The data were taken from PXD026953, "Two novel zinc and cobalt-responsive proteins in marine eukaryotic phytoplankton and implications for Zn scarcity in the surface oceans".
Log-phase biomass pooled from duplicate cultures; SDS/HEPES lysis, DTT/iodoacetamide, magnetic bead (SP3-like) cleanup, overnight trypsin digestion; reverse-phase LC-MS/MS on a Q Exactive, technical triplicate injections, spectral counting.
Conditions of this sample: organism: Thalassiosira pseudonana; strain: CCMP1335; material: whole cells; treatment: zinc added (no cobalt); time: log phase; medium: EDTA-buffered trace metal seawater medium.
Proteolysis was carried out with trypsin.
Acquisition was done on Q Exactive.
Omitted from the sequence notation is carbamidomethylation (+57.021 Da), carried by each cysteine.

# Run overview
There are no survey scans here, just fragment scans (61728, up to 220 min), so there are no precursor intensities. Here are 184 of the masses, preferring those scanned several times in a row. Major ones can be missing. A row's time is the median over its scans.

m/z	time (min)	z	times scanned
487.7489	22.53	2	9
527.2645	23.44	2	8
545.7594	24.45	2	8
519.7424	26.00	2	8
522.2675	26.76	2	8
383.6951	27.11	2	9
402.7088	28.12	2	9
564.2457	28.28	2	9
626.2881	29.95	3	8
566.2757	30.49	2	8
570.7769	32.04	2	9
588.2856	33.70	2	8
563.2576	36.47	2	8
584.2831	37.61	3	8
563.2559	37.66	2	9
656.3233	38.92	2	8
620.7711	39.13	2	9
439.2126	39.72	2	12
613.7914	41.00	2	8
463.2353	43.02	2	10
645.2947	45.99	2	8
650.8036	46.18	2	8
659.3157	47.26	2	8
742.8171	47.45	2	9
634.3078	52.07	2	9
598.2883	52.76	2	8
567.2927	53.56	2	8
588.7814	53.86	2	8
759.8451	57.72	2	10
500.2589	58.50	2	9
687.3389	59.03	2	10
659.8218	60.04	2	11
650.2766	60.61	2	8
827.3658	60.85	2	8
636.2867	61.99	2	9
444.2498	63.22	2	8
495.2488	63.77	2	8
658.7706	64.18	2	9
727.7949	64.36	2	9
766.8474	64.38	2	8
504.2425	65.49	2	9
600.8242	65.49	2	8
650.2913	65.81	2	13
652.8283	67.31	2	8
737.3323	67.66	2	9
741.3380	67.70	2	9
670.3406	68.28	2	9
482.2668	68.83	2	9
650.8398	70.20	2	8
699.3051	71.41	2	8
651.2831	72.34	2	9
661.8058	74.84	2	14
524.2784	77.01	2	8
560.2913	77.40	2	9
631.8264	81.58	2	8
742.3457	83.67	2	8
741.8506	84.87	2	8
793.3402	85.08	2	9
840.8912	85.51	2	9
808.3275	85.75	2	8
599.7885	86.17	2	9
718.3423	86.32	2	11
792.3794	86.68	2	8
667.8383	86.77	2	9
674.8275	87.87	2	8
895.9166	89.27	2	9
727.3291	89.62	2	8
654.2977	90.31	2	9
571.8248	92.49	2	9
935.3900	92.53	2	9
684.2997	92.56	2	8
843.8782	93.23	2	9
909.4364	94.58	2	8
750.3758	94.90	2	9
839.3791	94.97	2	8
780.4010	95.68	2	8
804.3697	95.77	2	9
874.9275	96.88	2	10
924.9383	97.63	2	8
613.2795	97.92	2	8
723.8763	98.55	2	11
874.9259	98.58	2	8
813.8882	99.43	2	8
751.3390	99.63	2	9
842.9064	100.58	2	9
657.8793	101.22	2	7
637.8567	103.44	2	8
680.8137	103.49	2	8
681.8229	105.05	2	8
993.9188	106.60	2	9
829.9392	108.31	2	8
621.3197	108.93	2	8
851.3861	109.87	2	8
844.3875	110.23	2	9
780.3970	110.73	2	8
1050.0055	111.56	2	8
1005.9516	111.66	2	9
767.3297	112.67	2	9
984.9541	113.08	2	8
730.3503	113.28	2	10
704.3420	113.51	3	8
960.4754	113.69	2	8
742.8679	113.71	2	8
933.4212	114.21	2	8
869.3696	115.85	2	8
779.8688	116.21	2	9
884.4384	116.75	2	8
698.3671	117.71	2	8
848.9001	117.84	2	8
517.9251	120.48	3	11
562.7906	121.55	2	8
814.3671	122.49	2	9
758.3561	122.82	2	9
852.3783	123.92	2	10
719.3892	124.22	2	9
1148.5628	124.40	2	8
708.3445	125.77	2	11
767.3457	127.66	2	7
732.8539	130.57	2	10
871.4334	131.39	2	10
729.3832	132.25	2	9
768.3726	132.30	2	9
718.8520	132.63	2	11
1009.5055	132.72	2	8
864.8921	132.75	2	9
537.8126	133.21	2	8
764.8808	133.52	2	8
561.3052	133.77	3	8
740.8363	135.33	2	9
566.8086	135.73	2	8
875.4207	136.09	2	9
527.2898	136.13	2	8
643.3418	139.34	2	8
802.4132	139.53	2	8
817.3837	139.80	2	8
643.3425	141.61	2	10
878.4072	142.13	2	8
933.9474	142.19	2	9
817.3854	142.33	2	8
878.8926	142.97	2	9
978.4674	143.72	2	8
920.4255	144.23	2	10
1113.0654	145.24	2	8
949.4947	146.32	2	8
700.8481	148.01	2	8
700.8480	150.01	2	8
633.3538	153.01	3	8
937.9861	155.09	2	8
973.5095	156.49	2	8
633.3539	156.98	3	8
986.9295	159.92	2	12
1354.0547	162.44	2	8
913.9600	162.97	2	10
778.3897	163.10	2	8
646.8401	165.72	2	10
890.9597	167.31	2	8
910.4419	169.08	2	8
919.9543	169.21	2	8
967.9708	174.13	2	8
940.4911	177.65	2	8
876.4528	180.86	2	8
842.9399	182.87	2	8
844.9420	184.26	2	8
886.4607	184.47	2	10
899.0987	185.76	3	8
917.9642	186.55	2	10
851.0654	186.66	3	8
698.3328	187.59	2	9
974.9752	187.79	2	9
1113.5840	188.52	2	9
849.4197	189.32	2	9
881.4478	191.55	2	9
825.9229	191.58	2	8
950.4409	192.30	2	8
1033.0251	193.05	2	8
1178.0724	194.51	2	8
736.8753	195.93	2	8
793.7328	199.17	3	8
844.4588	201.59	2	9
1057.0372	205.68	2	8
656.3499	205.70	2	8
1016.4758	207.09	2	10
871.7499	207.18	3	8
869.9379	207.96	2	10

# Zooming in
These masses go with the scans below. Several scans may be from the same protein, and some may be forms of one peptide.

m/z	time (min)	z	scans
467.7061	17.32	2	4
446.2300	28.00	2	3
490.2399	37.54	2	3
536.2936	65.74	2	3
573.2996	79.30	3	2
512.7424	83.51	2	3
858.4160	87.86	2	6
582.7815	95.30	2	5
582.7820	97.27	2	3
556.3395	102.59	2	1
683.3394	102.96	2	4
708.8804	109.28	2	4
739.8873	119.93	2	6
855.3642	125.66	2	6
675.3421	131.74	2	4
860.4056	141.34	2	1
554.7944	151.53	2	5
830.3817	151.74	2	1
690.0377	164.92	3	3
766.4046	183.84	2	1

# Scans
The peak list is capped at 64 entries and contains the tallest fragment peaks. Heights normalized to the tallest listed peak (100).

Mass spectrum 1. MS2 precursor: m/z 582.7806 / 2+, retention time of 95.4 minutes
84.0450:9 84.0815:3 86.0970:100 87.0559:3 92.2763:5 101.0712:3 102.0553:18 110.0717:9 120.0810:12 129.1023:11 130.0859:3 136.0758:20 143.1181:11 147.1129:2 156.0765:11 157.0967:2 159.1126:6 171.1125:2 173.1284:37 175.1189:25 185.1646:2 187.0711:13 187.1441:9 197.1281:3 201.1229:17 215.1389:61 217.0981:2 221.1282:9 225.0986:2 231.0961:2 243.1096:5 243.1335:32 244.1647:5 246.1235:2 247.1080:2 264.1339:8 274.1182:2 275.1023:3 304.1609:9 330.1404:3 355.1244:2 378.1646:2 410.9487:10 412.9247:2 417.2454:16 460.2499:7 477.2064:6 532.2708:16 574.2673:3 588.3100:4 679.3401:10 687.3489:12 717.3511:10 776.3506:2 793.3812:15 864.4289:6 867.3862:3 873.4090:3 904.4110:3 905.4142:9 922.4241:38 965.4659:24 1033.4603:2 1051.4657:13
Ions assigned: [(175.12, "y1 +R"), (304.16, "y2 +E"), (417.25, "y3 +L"), (532.27, "y4 +D"), (679.34, "y5 +F"), (793.38, "y6 +N"), (922.42, "y7 +E"), (1051.47, "y8 +E"), (243.13, "b2 +LE"), (776.35, "y6-NH3"), (904.41, "y7-H2O"), (1033.46, "y8-H2O"), (215.14, "a2"), (574.27, "precursor-NH3 2+"), (84.05, "imm E-H2O"), (86.10, "imm L/I"), (87.06, "imm N"), (102.06, "imm E"), (120.08, "imm F")]
Shortlist:
1) LEENFDLER (99%)
Source protein: Acetyl-coa carboxylase (ACC, B5YMF5, Thalassiosira pseudonana)

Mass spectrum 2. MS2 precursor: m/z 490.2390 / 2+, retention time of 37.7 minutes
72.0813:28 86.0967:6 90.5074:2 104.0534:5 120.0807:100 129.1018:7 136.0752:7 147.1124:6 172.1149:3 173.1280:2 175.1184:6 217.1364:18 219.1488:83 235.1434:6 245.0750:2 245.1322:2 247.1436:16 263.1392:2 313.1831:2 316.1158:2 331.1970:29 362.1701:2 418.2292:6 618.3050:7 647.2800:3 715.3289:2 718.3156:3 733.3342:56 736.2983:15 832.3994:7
Ions assigned: [(147.11, "y1 +K"), (331.20, "y3 +PS"), (418.23, "y4 +S"), (618.31, "y6 +EA"), (733.33, "y7 +D"), (832.40, "y8 +V"), (247.14, "b2 +FV"), (362.17, "b3 +D"), (129.10, "y1-H2O"), (313.18, "y3-H2O"), (715.33, "y7-H2O"), (219.15, "a2"), (245.08, "int. DE"), (316.12, "int. DEA"), (72.08, "imm V"), (120.08, "imm F")]
Shortlist:
1) FVDEASPSK (99%)
Source protein: Acetyl-coa carboxylase (ACC, B5YMF5, Thalassiosira pseudonana)

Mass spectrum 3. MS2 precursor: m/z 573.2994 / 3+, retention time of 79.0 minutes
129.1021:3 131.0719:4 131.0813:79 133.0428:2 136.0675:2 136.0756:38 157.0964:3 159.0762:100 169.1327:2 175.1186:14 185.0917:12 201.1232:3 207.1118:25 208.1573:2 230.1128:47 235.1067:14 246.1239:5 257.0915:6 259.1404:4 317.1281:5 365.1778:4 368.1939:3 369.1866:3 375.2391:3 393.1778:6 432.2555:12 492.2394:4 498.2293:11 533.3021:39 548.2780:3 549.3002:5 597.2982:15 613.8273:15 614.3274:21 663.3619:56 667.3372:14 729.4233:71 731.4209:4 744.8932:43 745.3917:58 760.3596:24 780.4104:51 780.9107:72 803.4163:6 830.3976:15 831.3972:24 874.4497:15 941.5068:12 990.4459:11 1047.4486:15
Ions assigned: [(175.12, "y1 +R"), (432.26, "y4 +GVT"), (533.30, "y5 +T"), (729.42, "y7 +PV"), (941.51, "y9 +PD"), (549.30, "y10 2+ +R"), (613.83, "y11 2+ +E"), (663.36, "y12 2+ +V"), (744.89, "y13 2+ +Y"), (780.41, "y14 2+ +A"), (159.08, "b2 +SA"), (230.11, "b3 +A"), (393.18, "b4 +Y"), (492.24, "b5 +V"), (259.14, "y2-NH3"), (760.36, "b7-NH3"), (131.08, "a2"), (129.10, "int. GV-CO"), (157.10, "int. GV"), (201.12, "int. VT"), (207.11, "int. AY-CO"), (235.11, "int. AY"), (369.19, "int. RPD"), (498.23, "int. ERPD"), (548.28, "int. YVER"), (136.08, "imm Y"), (614.33, "y11 2+ iso1"), (745.39, "y13 2+ iso1"), (780.91, "y14 2+ iso1")]
Shortlist:
1) SAAYVERPDPVTGVTR (99%)
Source protein: Acetyl-coa carboxylase (ACC, B5YMF5, Thalassiosira pseudonana)

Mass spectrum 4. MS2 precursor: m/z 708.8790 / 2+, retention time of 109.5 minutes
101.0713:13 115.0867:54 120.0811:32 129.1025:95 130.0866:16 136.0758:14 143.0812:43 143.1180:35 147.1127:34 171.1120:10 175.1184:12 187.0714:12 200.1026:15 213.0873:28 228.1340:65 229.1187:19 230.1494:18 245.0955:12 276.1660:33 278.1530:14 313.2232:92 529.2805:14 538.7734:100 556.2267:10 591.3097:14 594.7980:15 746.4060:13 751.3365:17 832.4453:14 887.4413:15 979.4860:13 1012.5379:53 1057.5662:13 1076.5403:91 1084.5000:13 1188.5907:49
Ions assigned: [(175.12, "y1 +R"), (276.17, "y2 +T"), (591.31, "y5 +SVE"), (832.45, "y8 +GAI"), (979.49, "y9 +M(+15.99)"), (1076.54, "y10 +P"), (538.77, "y10 2+"), (171.11, "b2 +LG"), (228.13, "b3 +G"), (1012.54, "b11"), (143.12, "a2")]
Shortlist:
1) LGGIPM(+15.99)GAISVETR (80%)
2) LGGIPM(+15.99)GSIAVETR (15%)
Source protein: Acetyl-coa carboxylase (ACC, B5YMF5, Thalassiosira pseudonana), if the peptide is right

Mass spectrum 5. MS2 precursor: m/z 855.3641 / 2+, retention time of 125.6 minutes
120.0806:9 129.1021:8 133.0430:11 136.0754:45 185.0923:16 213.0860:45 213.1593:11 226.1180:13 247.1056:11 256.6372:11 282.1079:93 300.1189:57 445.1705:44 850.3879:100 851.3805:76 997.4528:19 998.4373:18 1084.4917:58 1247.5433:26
Ions assigned: [(850.39, "y7"), (997.45, "y8 +F"), (1084.49, "y9 +S"), (1247.54, "y10 +Y"), (213.09, "b2 +DP"), (300.12, "b3 +S"), (129.10, "y1-H2O"), (282.11, "b3-H2O"), (445.17, "b4-H2O"), (185.09, "a2"), (226.12, "int. PQ"), (120.08, "imm F"), (133.04, "imm C(cam)"), (136.08, "imm Y")]
Shortlist:
1) DPSYYSFPQCNGFK (90%)
Source protein: Acetyl-coa carboxylase (ACC, B5YMF5, Thalassiosira pseudonana)

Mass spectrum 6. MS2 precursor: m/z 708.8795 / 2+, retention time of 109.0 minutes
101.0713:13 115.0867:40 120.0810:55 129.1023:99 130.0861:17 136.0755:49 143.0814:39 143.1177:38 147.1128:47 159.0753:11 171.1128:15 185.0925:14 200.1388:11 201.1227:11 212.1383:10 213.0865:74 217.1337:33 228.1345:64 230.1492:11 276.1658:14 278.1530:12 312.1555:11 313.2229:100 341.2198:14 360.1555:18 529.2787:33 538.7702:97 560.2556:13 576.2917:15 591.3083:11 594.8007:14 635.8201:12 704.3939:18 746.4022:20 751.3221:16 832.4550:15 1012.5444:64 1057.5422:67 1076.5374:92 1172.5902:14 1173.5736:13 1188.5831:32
Ions assigned: [(276.17, "y2 +TR"), (591.31, "y5 +SVE"), (704.39, "y6 +I"), (832.46, "y8 +GA"), (1076.54, "y10 +PM(+15.99)"), (538.77, "y10 2+"), (171.11, "b2 +LG"), (228.13, "b3 +G"), (341.22, "b4 +I"), (1012.54, "b11"), (1172.59, "y11-NH3"), (143.12, "a2"), (200.14, "a3"), (313.22, "a4")]
Shortlist:
1) LGGIPM(+15.99)GAISVETR (95%)
Source protein: Acetyl-coa carboxylase (ACC, B5YMF5, Thalassiosira pseudonana)

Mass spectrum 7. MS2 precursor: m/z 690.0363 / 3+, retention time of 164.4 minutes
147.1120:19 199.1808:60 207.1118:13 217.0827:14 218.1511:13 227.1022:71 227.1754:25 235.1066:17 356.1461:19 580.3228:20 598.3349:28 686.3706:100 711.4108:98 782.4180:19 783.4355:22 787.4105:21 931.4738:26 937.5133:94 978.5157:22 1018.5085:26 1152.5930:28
Ions assigned: [(147.11, "y1 +K"), (218.15, "y2 +A"), (686.37, "y6"), (787.41, "y7 +T"), (931.47, "y9 +GS"), (1018.51, "y10 +S"), (598.33, "b5"), (711.41, "b6 +L"), (937.51, "b8 +PE"), (580.32, "b5-H2O"), (227.10, "int. PE"), (356.15, "int. PEE")]
Shortlist:
1) IFLHSLPELSGSTPEEIAK (99%)
Source protein: Acetyl-coa carboxylase (ACC, B5YMF5, Thalassiosira pseudonana)

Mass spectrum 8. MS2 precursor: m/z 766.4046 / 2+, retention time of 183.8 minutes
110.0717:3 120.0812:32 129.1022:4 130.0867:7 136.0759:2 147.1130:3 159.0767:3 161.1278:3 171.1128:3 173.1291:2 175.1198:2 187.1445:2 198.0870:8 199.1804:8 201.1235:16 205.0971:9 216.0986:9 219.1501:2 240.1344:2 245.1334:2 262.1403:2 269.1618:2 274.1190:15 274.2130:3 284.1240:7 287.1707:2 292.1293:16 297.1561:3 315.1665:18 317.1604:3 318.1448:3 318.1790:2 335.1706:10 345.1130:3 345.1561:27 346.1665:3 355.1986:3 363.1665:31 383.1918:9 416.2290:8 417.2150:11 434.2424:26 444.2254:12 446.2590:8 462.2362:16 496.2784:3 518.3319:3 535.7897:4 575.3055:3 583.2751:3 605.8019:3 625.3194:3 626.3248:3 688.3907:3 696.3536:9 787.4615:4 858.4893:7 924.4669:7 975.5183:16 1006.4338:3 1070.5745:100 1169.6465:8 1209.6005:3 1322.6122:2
Ions assigned: [(147.11, "y1 +K"), (262.14, "y2 +D"), (446.26, "y4 +AL"), (575.31, "y5 +E"), (688.39, "y6 +I"), (787.46, "y7 +V"), (858.49, "y8 +A"), (1070.57, "y10 +PD"), (535.79, "y10 2+"), (1169.65, "y11 +V"), (205.10, "b2 +FG"), (292.13, "b3 +S"), (363.17, "b4 +A"), (462.24, "b5 +V"), (129.10, "y1-H2O"), (130.09, "y1-NH3"), (274.12, "b3-H2O"), (345.16, "b4-H2O"), (444.23, "b5-H2O"), (335.17, "a4"), (434.24, "a5"), (159.08, "int. SA"), (171.11, "int. AV"), (198.09, "int. GSA-H2O"), (216.10, "int. GSA"), (284.12, "int. PDA"), (315.17, "int. GSAV"), (355.20, "int. SAVP"), (383.19, "int. AVPD"), (496.28, "int. PDAVI"), (625.32, "int. PDAVIE"), (120.08, "imm F")]
Shortlist:
1) FGSAVPDAVIEALDK (99%)
Source protein: Acetyl-coa carboxylase (ACC, B5YMF5, Thalassiosira pseudonana)

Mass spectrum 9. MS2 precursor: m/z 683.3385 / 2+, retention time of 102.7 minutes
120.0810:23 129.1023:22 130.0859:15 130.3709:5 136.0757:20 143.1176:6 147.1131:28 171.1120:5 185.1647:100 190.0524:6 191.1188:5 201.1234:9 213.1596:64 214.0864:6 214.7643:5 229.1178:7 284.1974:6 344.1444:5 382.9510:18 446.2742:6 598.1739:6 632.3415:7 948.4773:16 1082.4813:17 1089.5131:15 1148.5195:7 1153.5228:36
Ions assigned: [(147.11, "y1 +K"), (446.27, "y3 +WL"), (632.34, "y5 +GE"), (1082.48, "y9"), (1153.52, "y10 +A"), (213.16, "b2 +LV"), (284.20, "b3 +A"), (129.10, "y1-H2O"), (130.09, "y1-NH3"), (185.16, "a2"), (143.12, "int. VA-CO"), (171.11, "int. VA")]
Shortlist:
1) LVASSM(+15.99)EGEWLK (90%)
Source protein: Acetyl-coa carboxylase (ACC, B5YMF5, Thalassiosira pseudonana)

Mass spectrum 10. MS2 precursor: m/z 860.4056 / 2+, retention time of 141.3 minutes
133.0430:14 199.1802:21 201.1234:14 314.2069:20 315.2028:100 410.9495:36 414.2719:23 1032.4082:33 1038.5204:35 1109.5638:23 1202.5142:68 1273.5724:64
Ions assigned: [(315.20, "y3 +PAK"), (414.27, "y4 +V"), (1038.52, "y9"), (1109.56, "y10 +A"), (201.12, "b2 +LS"), (133.04, "imm C(cam)")]
Shortlist:
1) LSCSYAFQFSDVPAK (90%)
Source protein: Acetyl-coa carboxylase (ACC, B5YMF5, Thalassiosira pseudonana)

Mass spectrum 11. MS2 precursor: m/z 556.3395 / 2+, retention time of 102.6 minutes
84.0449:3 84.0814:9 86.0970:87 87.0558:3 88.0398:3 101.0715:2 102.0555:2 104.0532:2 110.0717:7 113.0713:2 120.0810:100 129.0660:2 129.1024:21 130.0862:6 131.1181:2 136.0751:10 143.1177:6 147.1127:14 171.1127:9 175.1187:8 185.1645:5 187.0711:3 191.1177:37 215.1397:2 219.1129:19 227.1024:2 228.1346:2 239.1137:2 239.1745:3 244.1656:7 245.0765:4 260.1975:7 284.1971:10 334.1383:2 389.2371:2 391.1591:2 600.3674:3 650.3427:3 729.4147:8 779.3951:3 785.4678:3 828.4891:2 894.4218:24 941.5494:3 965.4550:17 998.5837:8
Ions assigned: [(147.11, "y1 +K"), (244.17, "y2 +P"), (729.41, "y6"), (828.49, "y7 +V"), (998.58, "y9 +GL"), (171.11, "b2 +IG"), (284.20, "b3 +L"), (129.10, "y1-H2O"), (130.09, "y1-NH3"), (143.12, "a2"), (84.04, "imm E-H2O"), (84.08, "imm K-NH3"), (86.10, "imm L/I"), (88.04, "imm D"), (102.06, "imm E")]
Shortlist:
1) IGLVDELKPK (50%)
2) IGLVEDLKPK (30%)

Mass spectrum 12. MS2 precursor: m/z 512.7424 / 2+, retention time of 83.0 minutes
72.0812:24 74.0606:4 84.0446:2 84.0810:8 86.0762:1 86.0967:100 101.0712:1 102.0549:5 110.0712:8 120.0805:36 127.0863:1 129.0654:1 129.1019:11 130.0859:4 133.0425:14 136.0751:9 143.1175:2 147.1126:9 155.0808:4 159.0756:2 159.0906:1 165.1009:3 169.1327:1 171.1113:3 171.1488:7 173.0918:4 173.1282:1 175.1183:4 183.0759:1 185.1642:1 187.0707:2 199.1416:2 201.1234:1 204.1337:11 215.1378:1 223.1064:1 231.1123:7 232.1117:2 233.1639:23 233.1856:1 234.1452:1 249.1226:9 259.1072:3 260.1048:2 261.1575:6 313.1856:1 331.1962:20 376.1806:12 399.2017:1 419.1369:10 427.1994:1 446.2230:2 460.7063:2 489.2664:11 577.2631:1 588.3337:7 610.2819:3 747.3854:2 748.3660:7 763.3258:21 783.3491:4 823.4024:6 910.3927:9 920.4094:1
Ions assigned: [(147.11, "y1 +K"), (204.13, "y2 +G"), (376.18, "y4 +GD"), (489.27, "y5 +I"), (588.33, "y6 +V"), (748.37, "y7 +C"), (129.10, "y1-H2O"), (130.09, "y1-NH3"), (259.11, "b2-H2O"), (419.14, "b3-H2O"), (102.05, "a1"), (249.12, "a2"), (143.12, "int. IG-CO"), (171.11, "int. IG"), (232.11, "int. CV-CO"), (260.10, "int. CV"), (72.08, "imm V"), (84.04, "imm E-H2O"), (84.08, "imm K-NH3"), (86.10, "imm L/I"), (120.08, "imm F"), (133.04, "imm C(cam)")]
Shortlist:
1) EFCVIGDGK (99%)
Source protein: Acetyl-coa carboxylase (ACC, B5YMF5, Thalassiosira pseudonana)

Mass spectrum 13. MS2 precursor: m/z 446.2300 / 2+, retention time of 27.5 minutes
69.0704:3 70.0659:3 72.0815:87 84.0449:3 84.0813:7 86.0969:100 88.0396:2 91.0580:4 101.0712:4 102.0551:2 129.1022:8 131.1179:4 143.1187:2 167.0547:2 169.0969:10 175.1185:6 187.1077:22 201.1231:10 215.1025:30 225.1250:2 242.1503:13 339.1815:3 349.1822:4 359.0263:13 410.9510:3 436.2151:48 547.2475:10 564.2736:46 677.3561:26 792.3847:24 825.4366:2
Ions assigned: [(175.12, "y1 +R"), (349.18, "y3 +SS"), (436.22, "y4 +S"), (564.27, "y5 +Q"), (677.36, "y6 +I"), (339.18, "y6 2+"), (792.38, "y7 +D"), (215.10, "b2 +VD"), (547.25, "y5-NH3"), (187.11, "a2"), (242.15, "int. IQ"), (72.08, "imm V"), (84.04, "imm Q-NH3"), (86.10, "imm L/I"), (88.04, "imm D"), (101.07, "imm Q")]
Shortlist:
1) VDIQSSSR (99%)
Source protein: Acetyl-coa carboxylase (ACC, B5YMF5, Thalassiosira pseudonana)

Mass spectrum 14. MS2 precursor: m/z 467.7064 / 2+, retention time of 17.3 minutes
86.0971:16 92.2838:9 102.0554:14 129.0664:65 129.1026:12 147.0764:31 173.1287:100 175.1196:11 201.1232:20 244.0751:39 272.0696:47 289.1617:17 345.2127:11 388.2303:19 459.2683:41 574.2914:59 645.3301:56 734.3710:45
Ions assigned: [(175.12, "y1 +R"), (289.16, "y2 +N"), (388.23, "y3 +V"), (459.27, "y4 +A"), (574.29, "y5 +D"), (645.33, "y6 +A"), (272.07, "b2-H2O"), (102.06, "a1")]
Shortlist:
1) ECADAVNR (99%)
Source protein: Acetyl-coa carboxylase (ACC, B5YMF5, Thalassiosira pseudonana)

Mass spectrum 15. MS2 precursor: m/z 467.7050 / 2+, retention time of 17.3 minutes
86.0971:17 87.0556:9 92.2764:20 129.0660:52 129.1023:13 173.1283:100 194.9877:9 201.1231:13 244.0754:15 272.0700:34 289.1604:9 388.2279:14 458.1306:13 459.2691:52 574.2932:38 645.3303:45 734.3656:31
The same precursor as scan 14 and at about the same time. The peaks in common include that scan's y2, y3, y4, y5 and y6.
Ions assigned: [(289.16, "y2 +NR"), (388.23, "y3 +V"), (459.27, "y4 +A"), (574.29, "y5 +D"), (645.33, "y6 +A"), (272.07, "b2-H2O"), (458.13, "b4-H2O"), (87.06, "imm N")]
Shortlist:
1) ECADAVNR (99%)
Source protein: Acetyl-coa carboxylase (ACC, B5YMF5, Thalassiosira pseudonana)

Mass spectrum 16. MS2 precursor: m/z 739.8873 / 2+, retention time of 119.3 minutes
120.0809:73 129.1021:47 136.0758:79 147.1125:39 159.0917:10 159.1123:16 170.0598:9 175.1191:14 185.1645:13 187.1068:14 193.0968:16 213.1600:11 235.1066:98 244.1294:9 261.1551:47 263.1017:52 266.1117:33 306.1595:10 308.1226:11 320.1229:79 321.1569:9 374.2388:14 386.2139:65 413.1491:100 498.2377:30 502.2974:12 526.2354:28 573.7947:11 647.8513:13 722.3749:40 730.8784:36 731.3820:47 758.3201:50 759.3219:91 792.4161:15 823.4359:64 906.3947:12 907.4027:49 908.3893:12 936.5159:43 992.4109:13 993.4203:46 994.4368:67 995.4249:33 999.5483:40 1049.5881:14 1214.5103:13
Ions assigned: [(147.11, "y1 +K"), (261.16, "y2 +N"), (374.24, "y3 +L"), (502.30, "y5 +GA"), (722.37, "y7 +GY"), (823.44, "y8 +T"), (936.52, "y9 +L"), (1049.59, "y10 +L"), (129.10, "y1-H2O"), (244.13, "y2-NH3"), (266.11, "b3-NH3"), (413.15, "b4-NH3"), (526.24, "b5-NH3"), (730.88, "precursor-H2O 2+"), (136.08, "imm Y"), (731.38, "precursor-H2O 2+ iso1")]
Shortlist:
1) QGPM(+15.99)LLTGYGALNK (99%)
Source protein: Acetyl-coa carboxylase (ACC, B5YMF5, Thalassiosira pseudonana)

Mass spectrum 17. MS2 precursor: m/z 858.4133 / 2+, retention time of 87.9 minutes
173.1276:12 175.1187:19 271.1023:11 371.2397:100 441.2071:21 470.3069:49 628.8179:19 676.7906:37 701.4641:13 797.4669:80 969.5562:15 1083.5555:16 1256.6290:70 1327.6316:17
Ions assigned: [(175.12, "y1 +R"), (371.24, "y3 +PV"), (470.31, "y4 +V"), (797.47, "y7 +PMV"), (1083.56, "y10 +DGN"), (1327.63, "y12 +DE"), (173.13, "a2")]
Shortlist:
1) VTSTDEDGNPMVVPVR (90%)
Source protein: Acetyl-coa carboxylase (ACC, B5YMF5, Thalassiosira pseudonana)

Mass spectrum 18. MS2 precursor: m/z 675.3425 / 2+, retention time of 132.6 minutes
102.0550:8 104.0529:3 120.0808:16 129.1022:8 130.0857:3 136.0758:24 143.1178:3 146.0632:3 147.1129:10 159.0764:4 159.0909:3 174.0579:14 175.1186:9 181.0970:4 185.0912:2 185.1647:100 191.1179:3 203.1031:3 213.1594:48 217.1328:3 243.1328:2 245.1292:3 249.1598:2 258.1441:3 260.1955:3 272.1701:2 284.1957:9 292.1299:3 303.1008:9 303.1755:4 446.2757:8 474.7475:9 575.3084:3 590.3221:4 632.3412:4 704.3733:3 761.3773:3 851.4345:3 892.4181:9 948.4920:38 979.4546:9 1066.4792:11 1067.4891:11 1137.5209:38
Against scan 9, the neutral mass is about 15.99 Da lighter. Recurring here: scan 9's b2, b3, y1, y3 and y5. Moved by the same mass: scan 9's y9 to 1066.48, y10 to 1137.52.
Ions assigned: [(147.11, "y1 +K"), (260.20, "y2 +L"), (446.28, "y3 +W"), (575.31, "y4 +E"), (632.34, "y5 +G"), (761.38, "y6 +E"), (892.42, "y7 +M"), (979.45, "y8 +S"), (1066.48, "y9 +S"), (1137.52, "y10 +A"), (213.16, "b2 +LV"), (284.20, "b3 +A"), (129.10, "y1-H2O"), (130.09, "y1-NH3"), (185.16, "a2"), (159.08, "int. AS"), (258.14, "int. VAS"), (102.06, "imm E"), (104.05, "imm M"), (159.09, "imm W"), (1067.49, "y9 iso1")]
Shortlist:
1) LVASSMEGEWLK (99%)
Source protein: Acetyl-coa carboxylase (ACC, B5YMF5, Thalassiosira pseudonana)

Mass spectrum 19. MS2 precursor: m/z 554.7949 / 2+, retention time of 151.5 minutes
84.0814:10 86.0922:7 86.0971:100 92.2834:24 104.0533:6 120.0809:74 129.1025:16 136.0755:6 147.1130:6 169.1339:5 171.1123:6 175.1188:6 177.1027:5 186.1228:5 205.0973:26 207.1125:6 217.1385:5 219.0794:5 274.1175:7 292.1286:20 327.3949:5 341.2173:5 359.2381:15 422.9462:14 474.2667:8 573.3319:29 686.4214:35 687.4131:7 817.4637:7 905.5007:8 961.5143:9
Ions assigned: [(175.12, "y1 +R"), (359.24, "y3 +AL"), (474.27, "y4 +D"), (573.33, "y5 +V"), (686.42, "y6 +I"), (817.46, "y7 +M"), (961.51, "y9 +GS"), (205.10, "b2 +FG"), (292.13, "b3 +S"), (274.12, "b3-H2O"), (177.10, "a2"), (219.08, "int. SM"), (86.10, "imm L/I"), (104.05, "imm M"), (120.08, "imm F")]
Shortlist:
1) FGSMIVDALR (99%)
Source protein: Acetyl-coa carboxylase (ACC, B5YMF5, Thalassiosira pseudonana)

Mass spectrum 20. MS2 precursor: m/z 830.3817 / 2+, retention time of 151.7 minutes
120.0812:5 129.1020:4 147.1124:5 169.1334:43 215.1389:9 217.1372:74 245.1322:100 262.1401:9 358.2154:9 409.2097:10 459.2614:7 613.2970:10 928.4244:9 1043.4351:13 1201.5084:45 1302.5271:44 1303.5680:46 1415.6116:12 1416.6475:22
Ions assigned: [(147.11, "y1 +K"), (262.14, "y2 +D"), (409.21, "y3 +F"), (613.30, "y5 +GF"), (1043.44, "y9"), (1201.51, "y11 +GT"), (1302.53, "y12 +T"), (1415.61, "y13 +L"), (245.13, "b2 +LM"), (358.22, "b3 +L"), (459.26, "b4 +T"), (129.10, "y1-H2O"), (217.14, "a2"), (215.14, "int. LT"), (120.08, "imm F")]
Shortlist:
1) LMLTGTDDEAGFFDK (99%)
Source protein: Acetyl-coa carboxylase (ACC, B5YMF5, Thalassiosira pseudonana)

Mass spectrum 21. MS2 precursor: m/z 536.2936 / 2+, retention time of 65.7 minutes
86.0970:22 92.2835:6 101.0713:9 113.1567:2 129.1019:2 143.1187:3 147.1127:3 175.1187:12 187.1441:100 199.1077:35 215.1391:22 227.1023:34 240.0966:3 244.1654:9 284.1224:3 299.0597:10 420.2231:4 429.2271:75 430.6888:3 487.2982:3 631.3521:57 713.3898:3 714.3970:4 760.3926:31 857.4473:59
Ions assigned: [(175.12, "y1 +R"), (487.30, "y4 +VNV"), (631.35, "y6 +GS"), (760.39, "y7 +E"), (857.45, "y8 +P"), (429.23, "y8 2+"), (215.14, "b2 +TL"), (420.22, "y8-H2O 2+"), (187.14, "a2"), (199.11, "int. PE-CO"), (227.10, "int. PE"), (284.12, "int. PEG"), (86.10, "imm L/I")]
Shortlist:
1) TLPEGSVNVR (99%)
Source protein: Acetyl-coa carboxylase (ACC, B5YMF5, Thalassiosira pseudonana)

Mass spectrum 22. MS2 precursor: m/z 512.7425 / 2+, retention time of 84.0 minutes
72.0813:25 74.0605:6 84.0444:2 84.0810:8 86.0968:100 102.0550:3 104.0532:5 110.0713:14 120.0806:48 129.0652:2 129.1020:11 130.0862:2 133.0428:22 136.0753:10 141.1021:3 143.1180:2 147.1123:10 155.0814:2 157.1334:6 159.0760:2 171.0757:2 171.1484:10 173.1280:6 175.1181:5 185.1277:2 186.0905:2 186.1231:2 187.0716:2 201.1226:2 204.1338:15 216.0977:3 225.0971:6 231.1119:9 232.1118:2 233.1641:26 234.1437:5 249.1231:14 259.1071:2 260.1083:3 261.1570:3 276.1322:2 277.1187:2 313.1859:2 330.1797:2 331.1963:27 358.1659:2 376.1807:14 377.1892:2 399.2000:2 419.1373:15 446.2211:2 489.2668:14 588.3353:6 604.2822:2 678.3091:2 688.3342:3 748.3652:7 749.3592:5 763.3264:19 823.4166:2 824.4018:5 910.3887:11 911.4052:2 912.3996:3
Same precursor as scan 12. Shared peaks include that scan's y1, y2, y4, y5, y6 and y7.
Ions assigned: [(147.11, "y1 +K"), (204.13, "y2 +G"), (376.18, "y4 +GD"), (489.27, "y5 +I"), (588.34, "y6 +V"), (748.37, "y7 +C"), (277.12, "b2 +EF"), (129.10, "y1-H2O"), (130.09, "y1-NH3"), (186.12, "y2-H2O"), (259.11, "b2-H2O"), (419.14, "b3-H2O"), (102.06, "a1"), (249.12, "a2"), (232.11, "int. CV-CO"), (260.11, "int. CV"), (72.08, "imm V"), (84.04, "imm E-H2O"), (84.08, "imm K-NH3"), (86.10, "imm L/I"), (120.08, "imm F"), (133.04, "imm C(cam)")]
Shortlist:
1) EFCVIGDGK (99%)
Source protein: Acetyl-coa carboxylase (ACC, B5YMF5, Thalassiosira pseudonana)

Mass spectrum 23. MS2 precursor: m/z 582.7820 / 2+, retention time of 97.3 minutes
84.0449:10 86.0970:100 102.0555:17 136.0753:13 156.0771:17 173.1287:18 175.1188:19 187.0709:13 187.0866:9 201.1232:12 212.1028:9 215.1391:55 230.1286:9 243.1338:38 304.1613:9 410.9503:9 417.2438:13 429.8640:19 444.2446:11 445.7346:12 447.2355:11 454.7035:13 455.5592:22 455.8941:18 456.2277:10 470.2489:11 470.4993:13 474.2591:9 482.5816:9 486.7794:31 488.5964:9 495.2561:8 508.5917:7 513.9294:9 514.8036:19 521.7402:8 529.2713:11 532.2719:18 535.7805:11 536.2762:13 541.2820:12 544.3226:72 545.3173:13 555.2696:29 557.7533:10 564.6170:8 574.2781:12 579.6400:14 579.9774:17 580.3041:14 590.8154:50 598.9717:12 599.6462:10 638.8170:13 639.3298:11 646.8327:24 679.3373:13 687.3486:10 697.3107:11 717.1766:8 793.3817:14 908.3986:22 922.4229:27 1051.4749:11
The same precursor as scan 1, but 2 min later. Recurring here: scan 1's y1, y2, y3, y4, y5, y6, y7 and y8.
Ions assigned: [(175.12, "y1 +R"), (304.16, "y2 +E"), (417.24, "y3 +L"), (532.27, "y4 +D"), (679.34, "y5 +F"), (793.38, "y6 +N"), (922.42, "y7 +E"), (1051.47, "y8 +E"), (243.13, "b2 +LE"), (215.14, "a2"), (84.04, "imm E-H2O"), (86.10, "imm L/I"), (102.06, "imm E")]
Shortlist:
1) LEENFDLER (99%)
Source protein: Acetyl-coa carboxylase (ACC, B5YMF5, Thalassiosira pseudonana)

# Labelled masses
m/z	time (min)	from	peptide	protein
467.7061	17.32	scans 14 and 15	ECADAVNR	ACC
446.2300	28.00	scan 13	VDIQSSSR	ACC
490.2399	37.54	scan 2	FVDEASPSK	ACC
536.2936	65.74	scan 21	TLPEGSVNVR	ACC
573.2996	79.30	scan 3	SAAYVERPDPVTGVTR	ACC
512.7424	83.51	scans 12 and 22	EFCVIGDGK	ACC
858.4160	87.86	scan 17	VTSTDEDGNPMVVPVR	ACC
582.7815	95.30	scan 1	LEENFDLER	ACC
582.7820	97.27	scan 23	LEENFDLER	ACC
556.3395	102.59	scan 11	IGLVDELKPK (uncertain)	-
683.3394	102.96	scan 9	LVASSM(+15.99)EGEWLK	ACC
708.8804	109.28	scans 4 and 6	LGGIPM(+15.99)GAISVETR	ACC
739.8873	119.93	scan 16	QGPM(+15.99)LLTGYGALNK	ACC
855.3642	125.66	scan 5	DPSYYSFPQCNGFK	ACC
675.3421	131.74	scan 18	LVASSMEGEWLK	ACC
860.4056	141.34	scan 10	LSCSYAFQFSDVPAK	ACC
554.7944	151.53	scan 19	FGSMIVDALR	ACC
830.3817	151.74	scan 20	LMLTGTDDEAGFFDK	ACC
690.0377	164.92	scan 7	IFLHSLPELSGSTPEEIAK	ACC
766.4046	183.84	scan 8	FGSAVPDAVIEALDK	ACC

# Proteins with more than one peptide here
- Scans 1, 2, 3, 5, 6, 7, 8, 9, 10, 12, 13, 14, 15, 16, 17, 18, 19, 20, 21, 22 and 23: 17 peptides of Acetyl-coa carboxylase (ACC, B5YMF5, Thalassiosira pseudonana). These scans cover residues 934-948, 1051-1065, 1154-1167, 1188-1196, 1259-1285, 1316-1368, 1539-1547, 1561-1570, 1639-1652, 1710-1717, 1732-1746, 1767-1780 and 1852-1861 of its 2088 residues. Scan 4 may belong here too.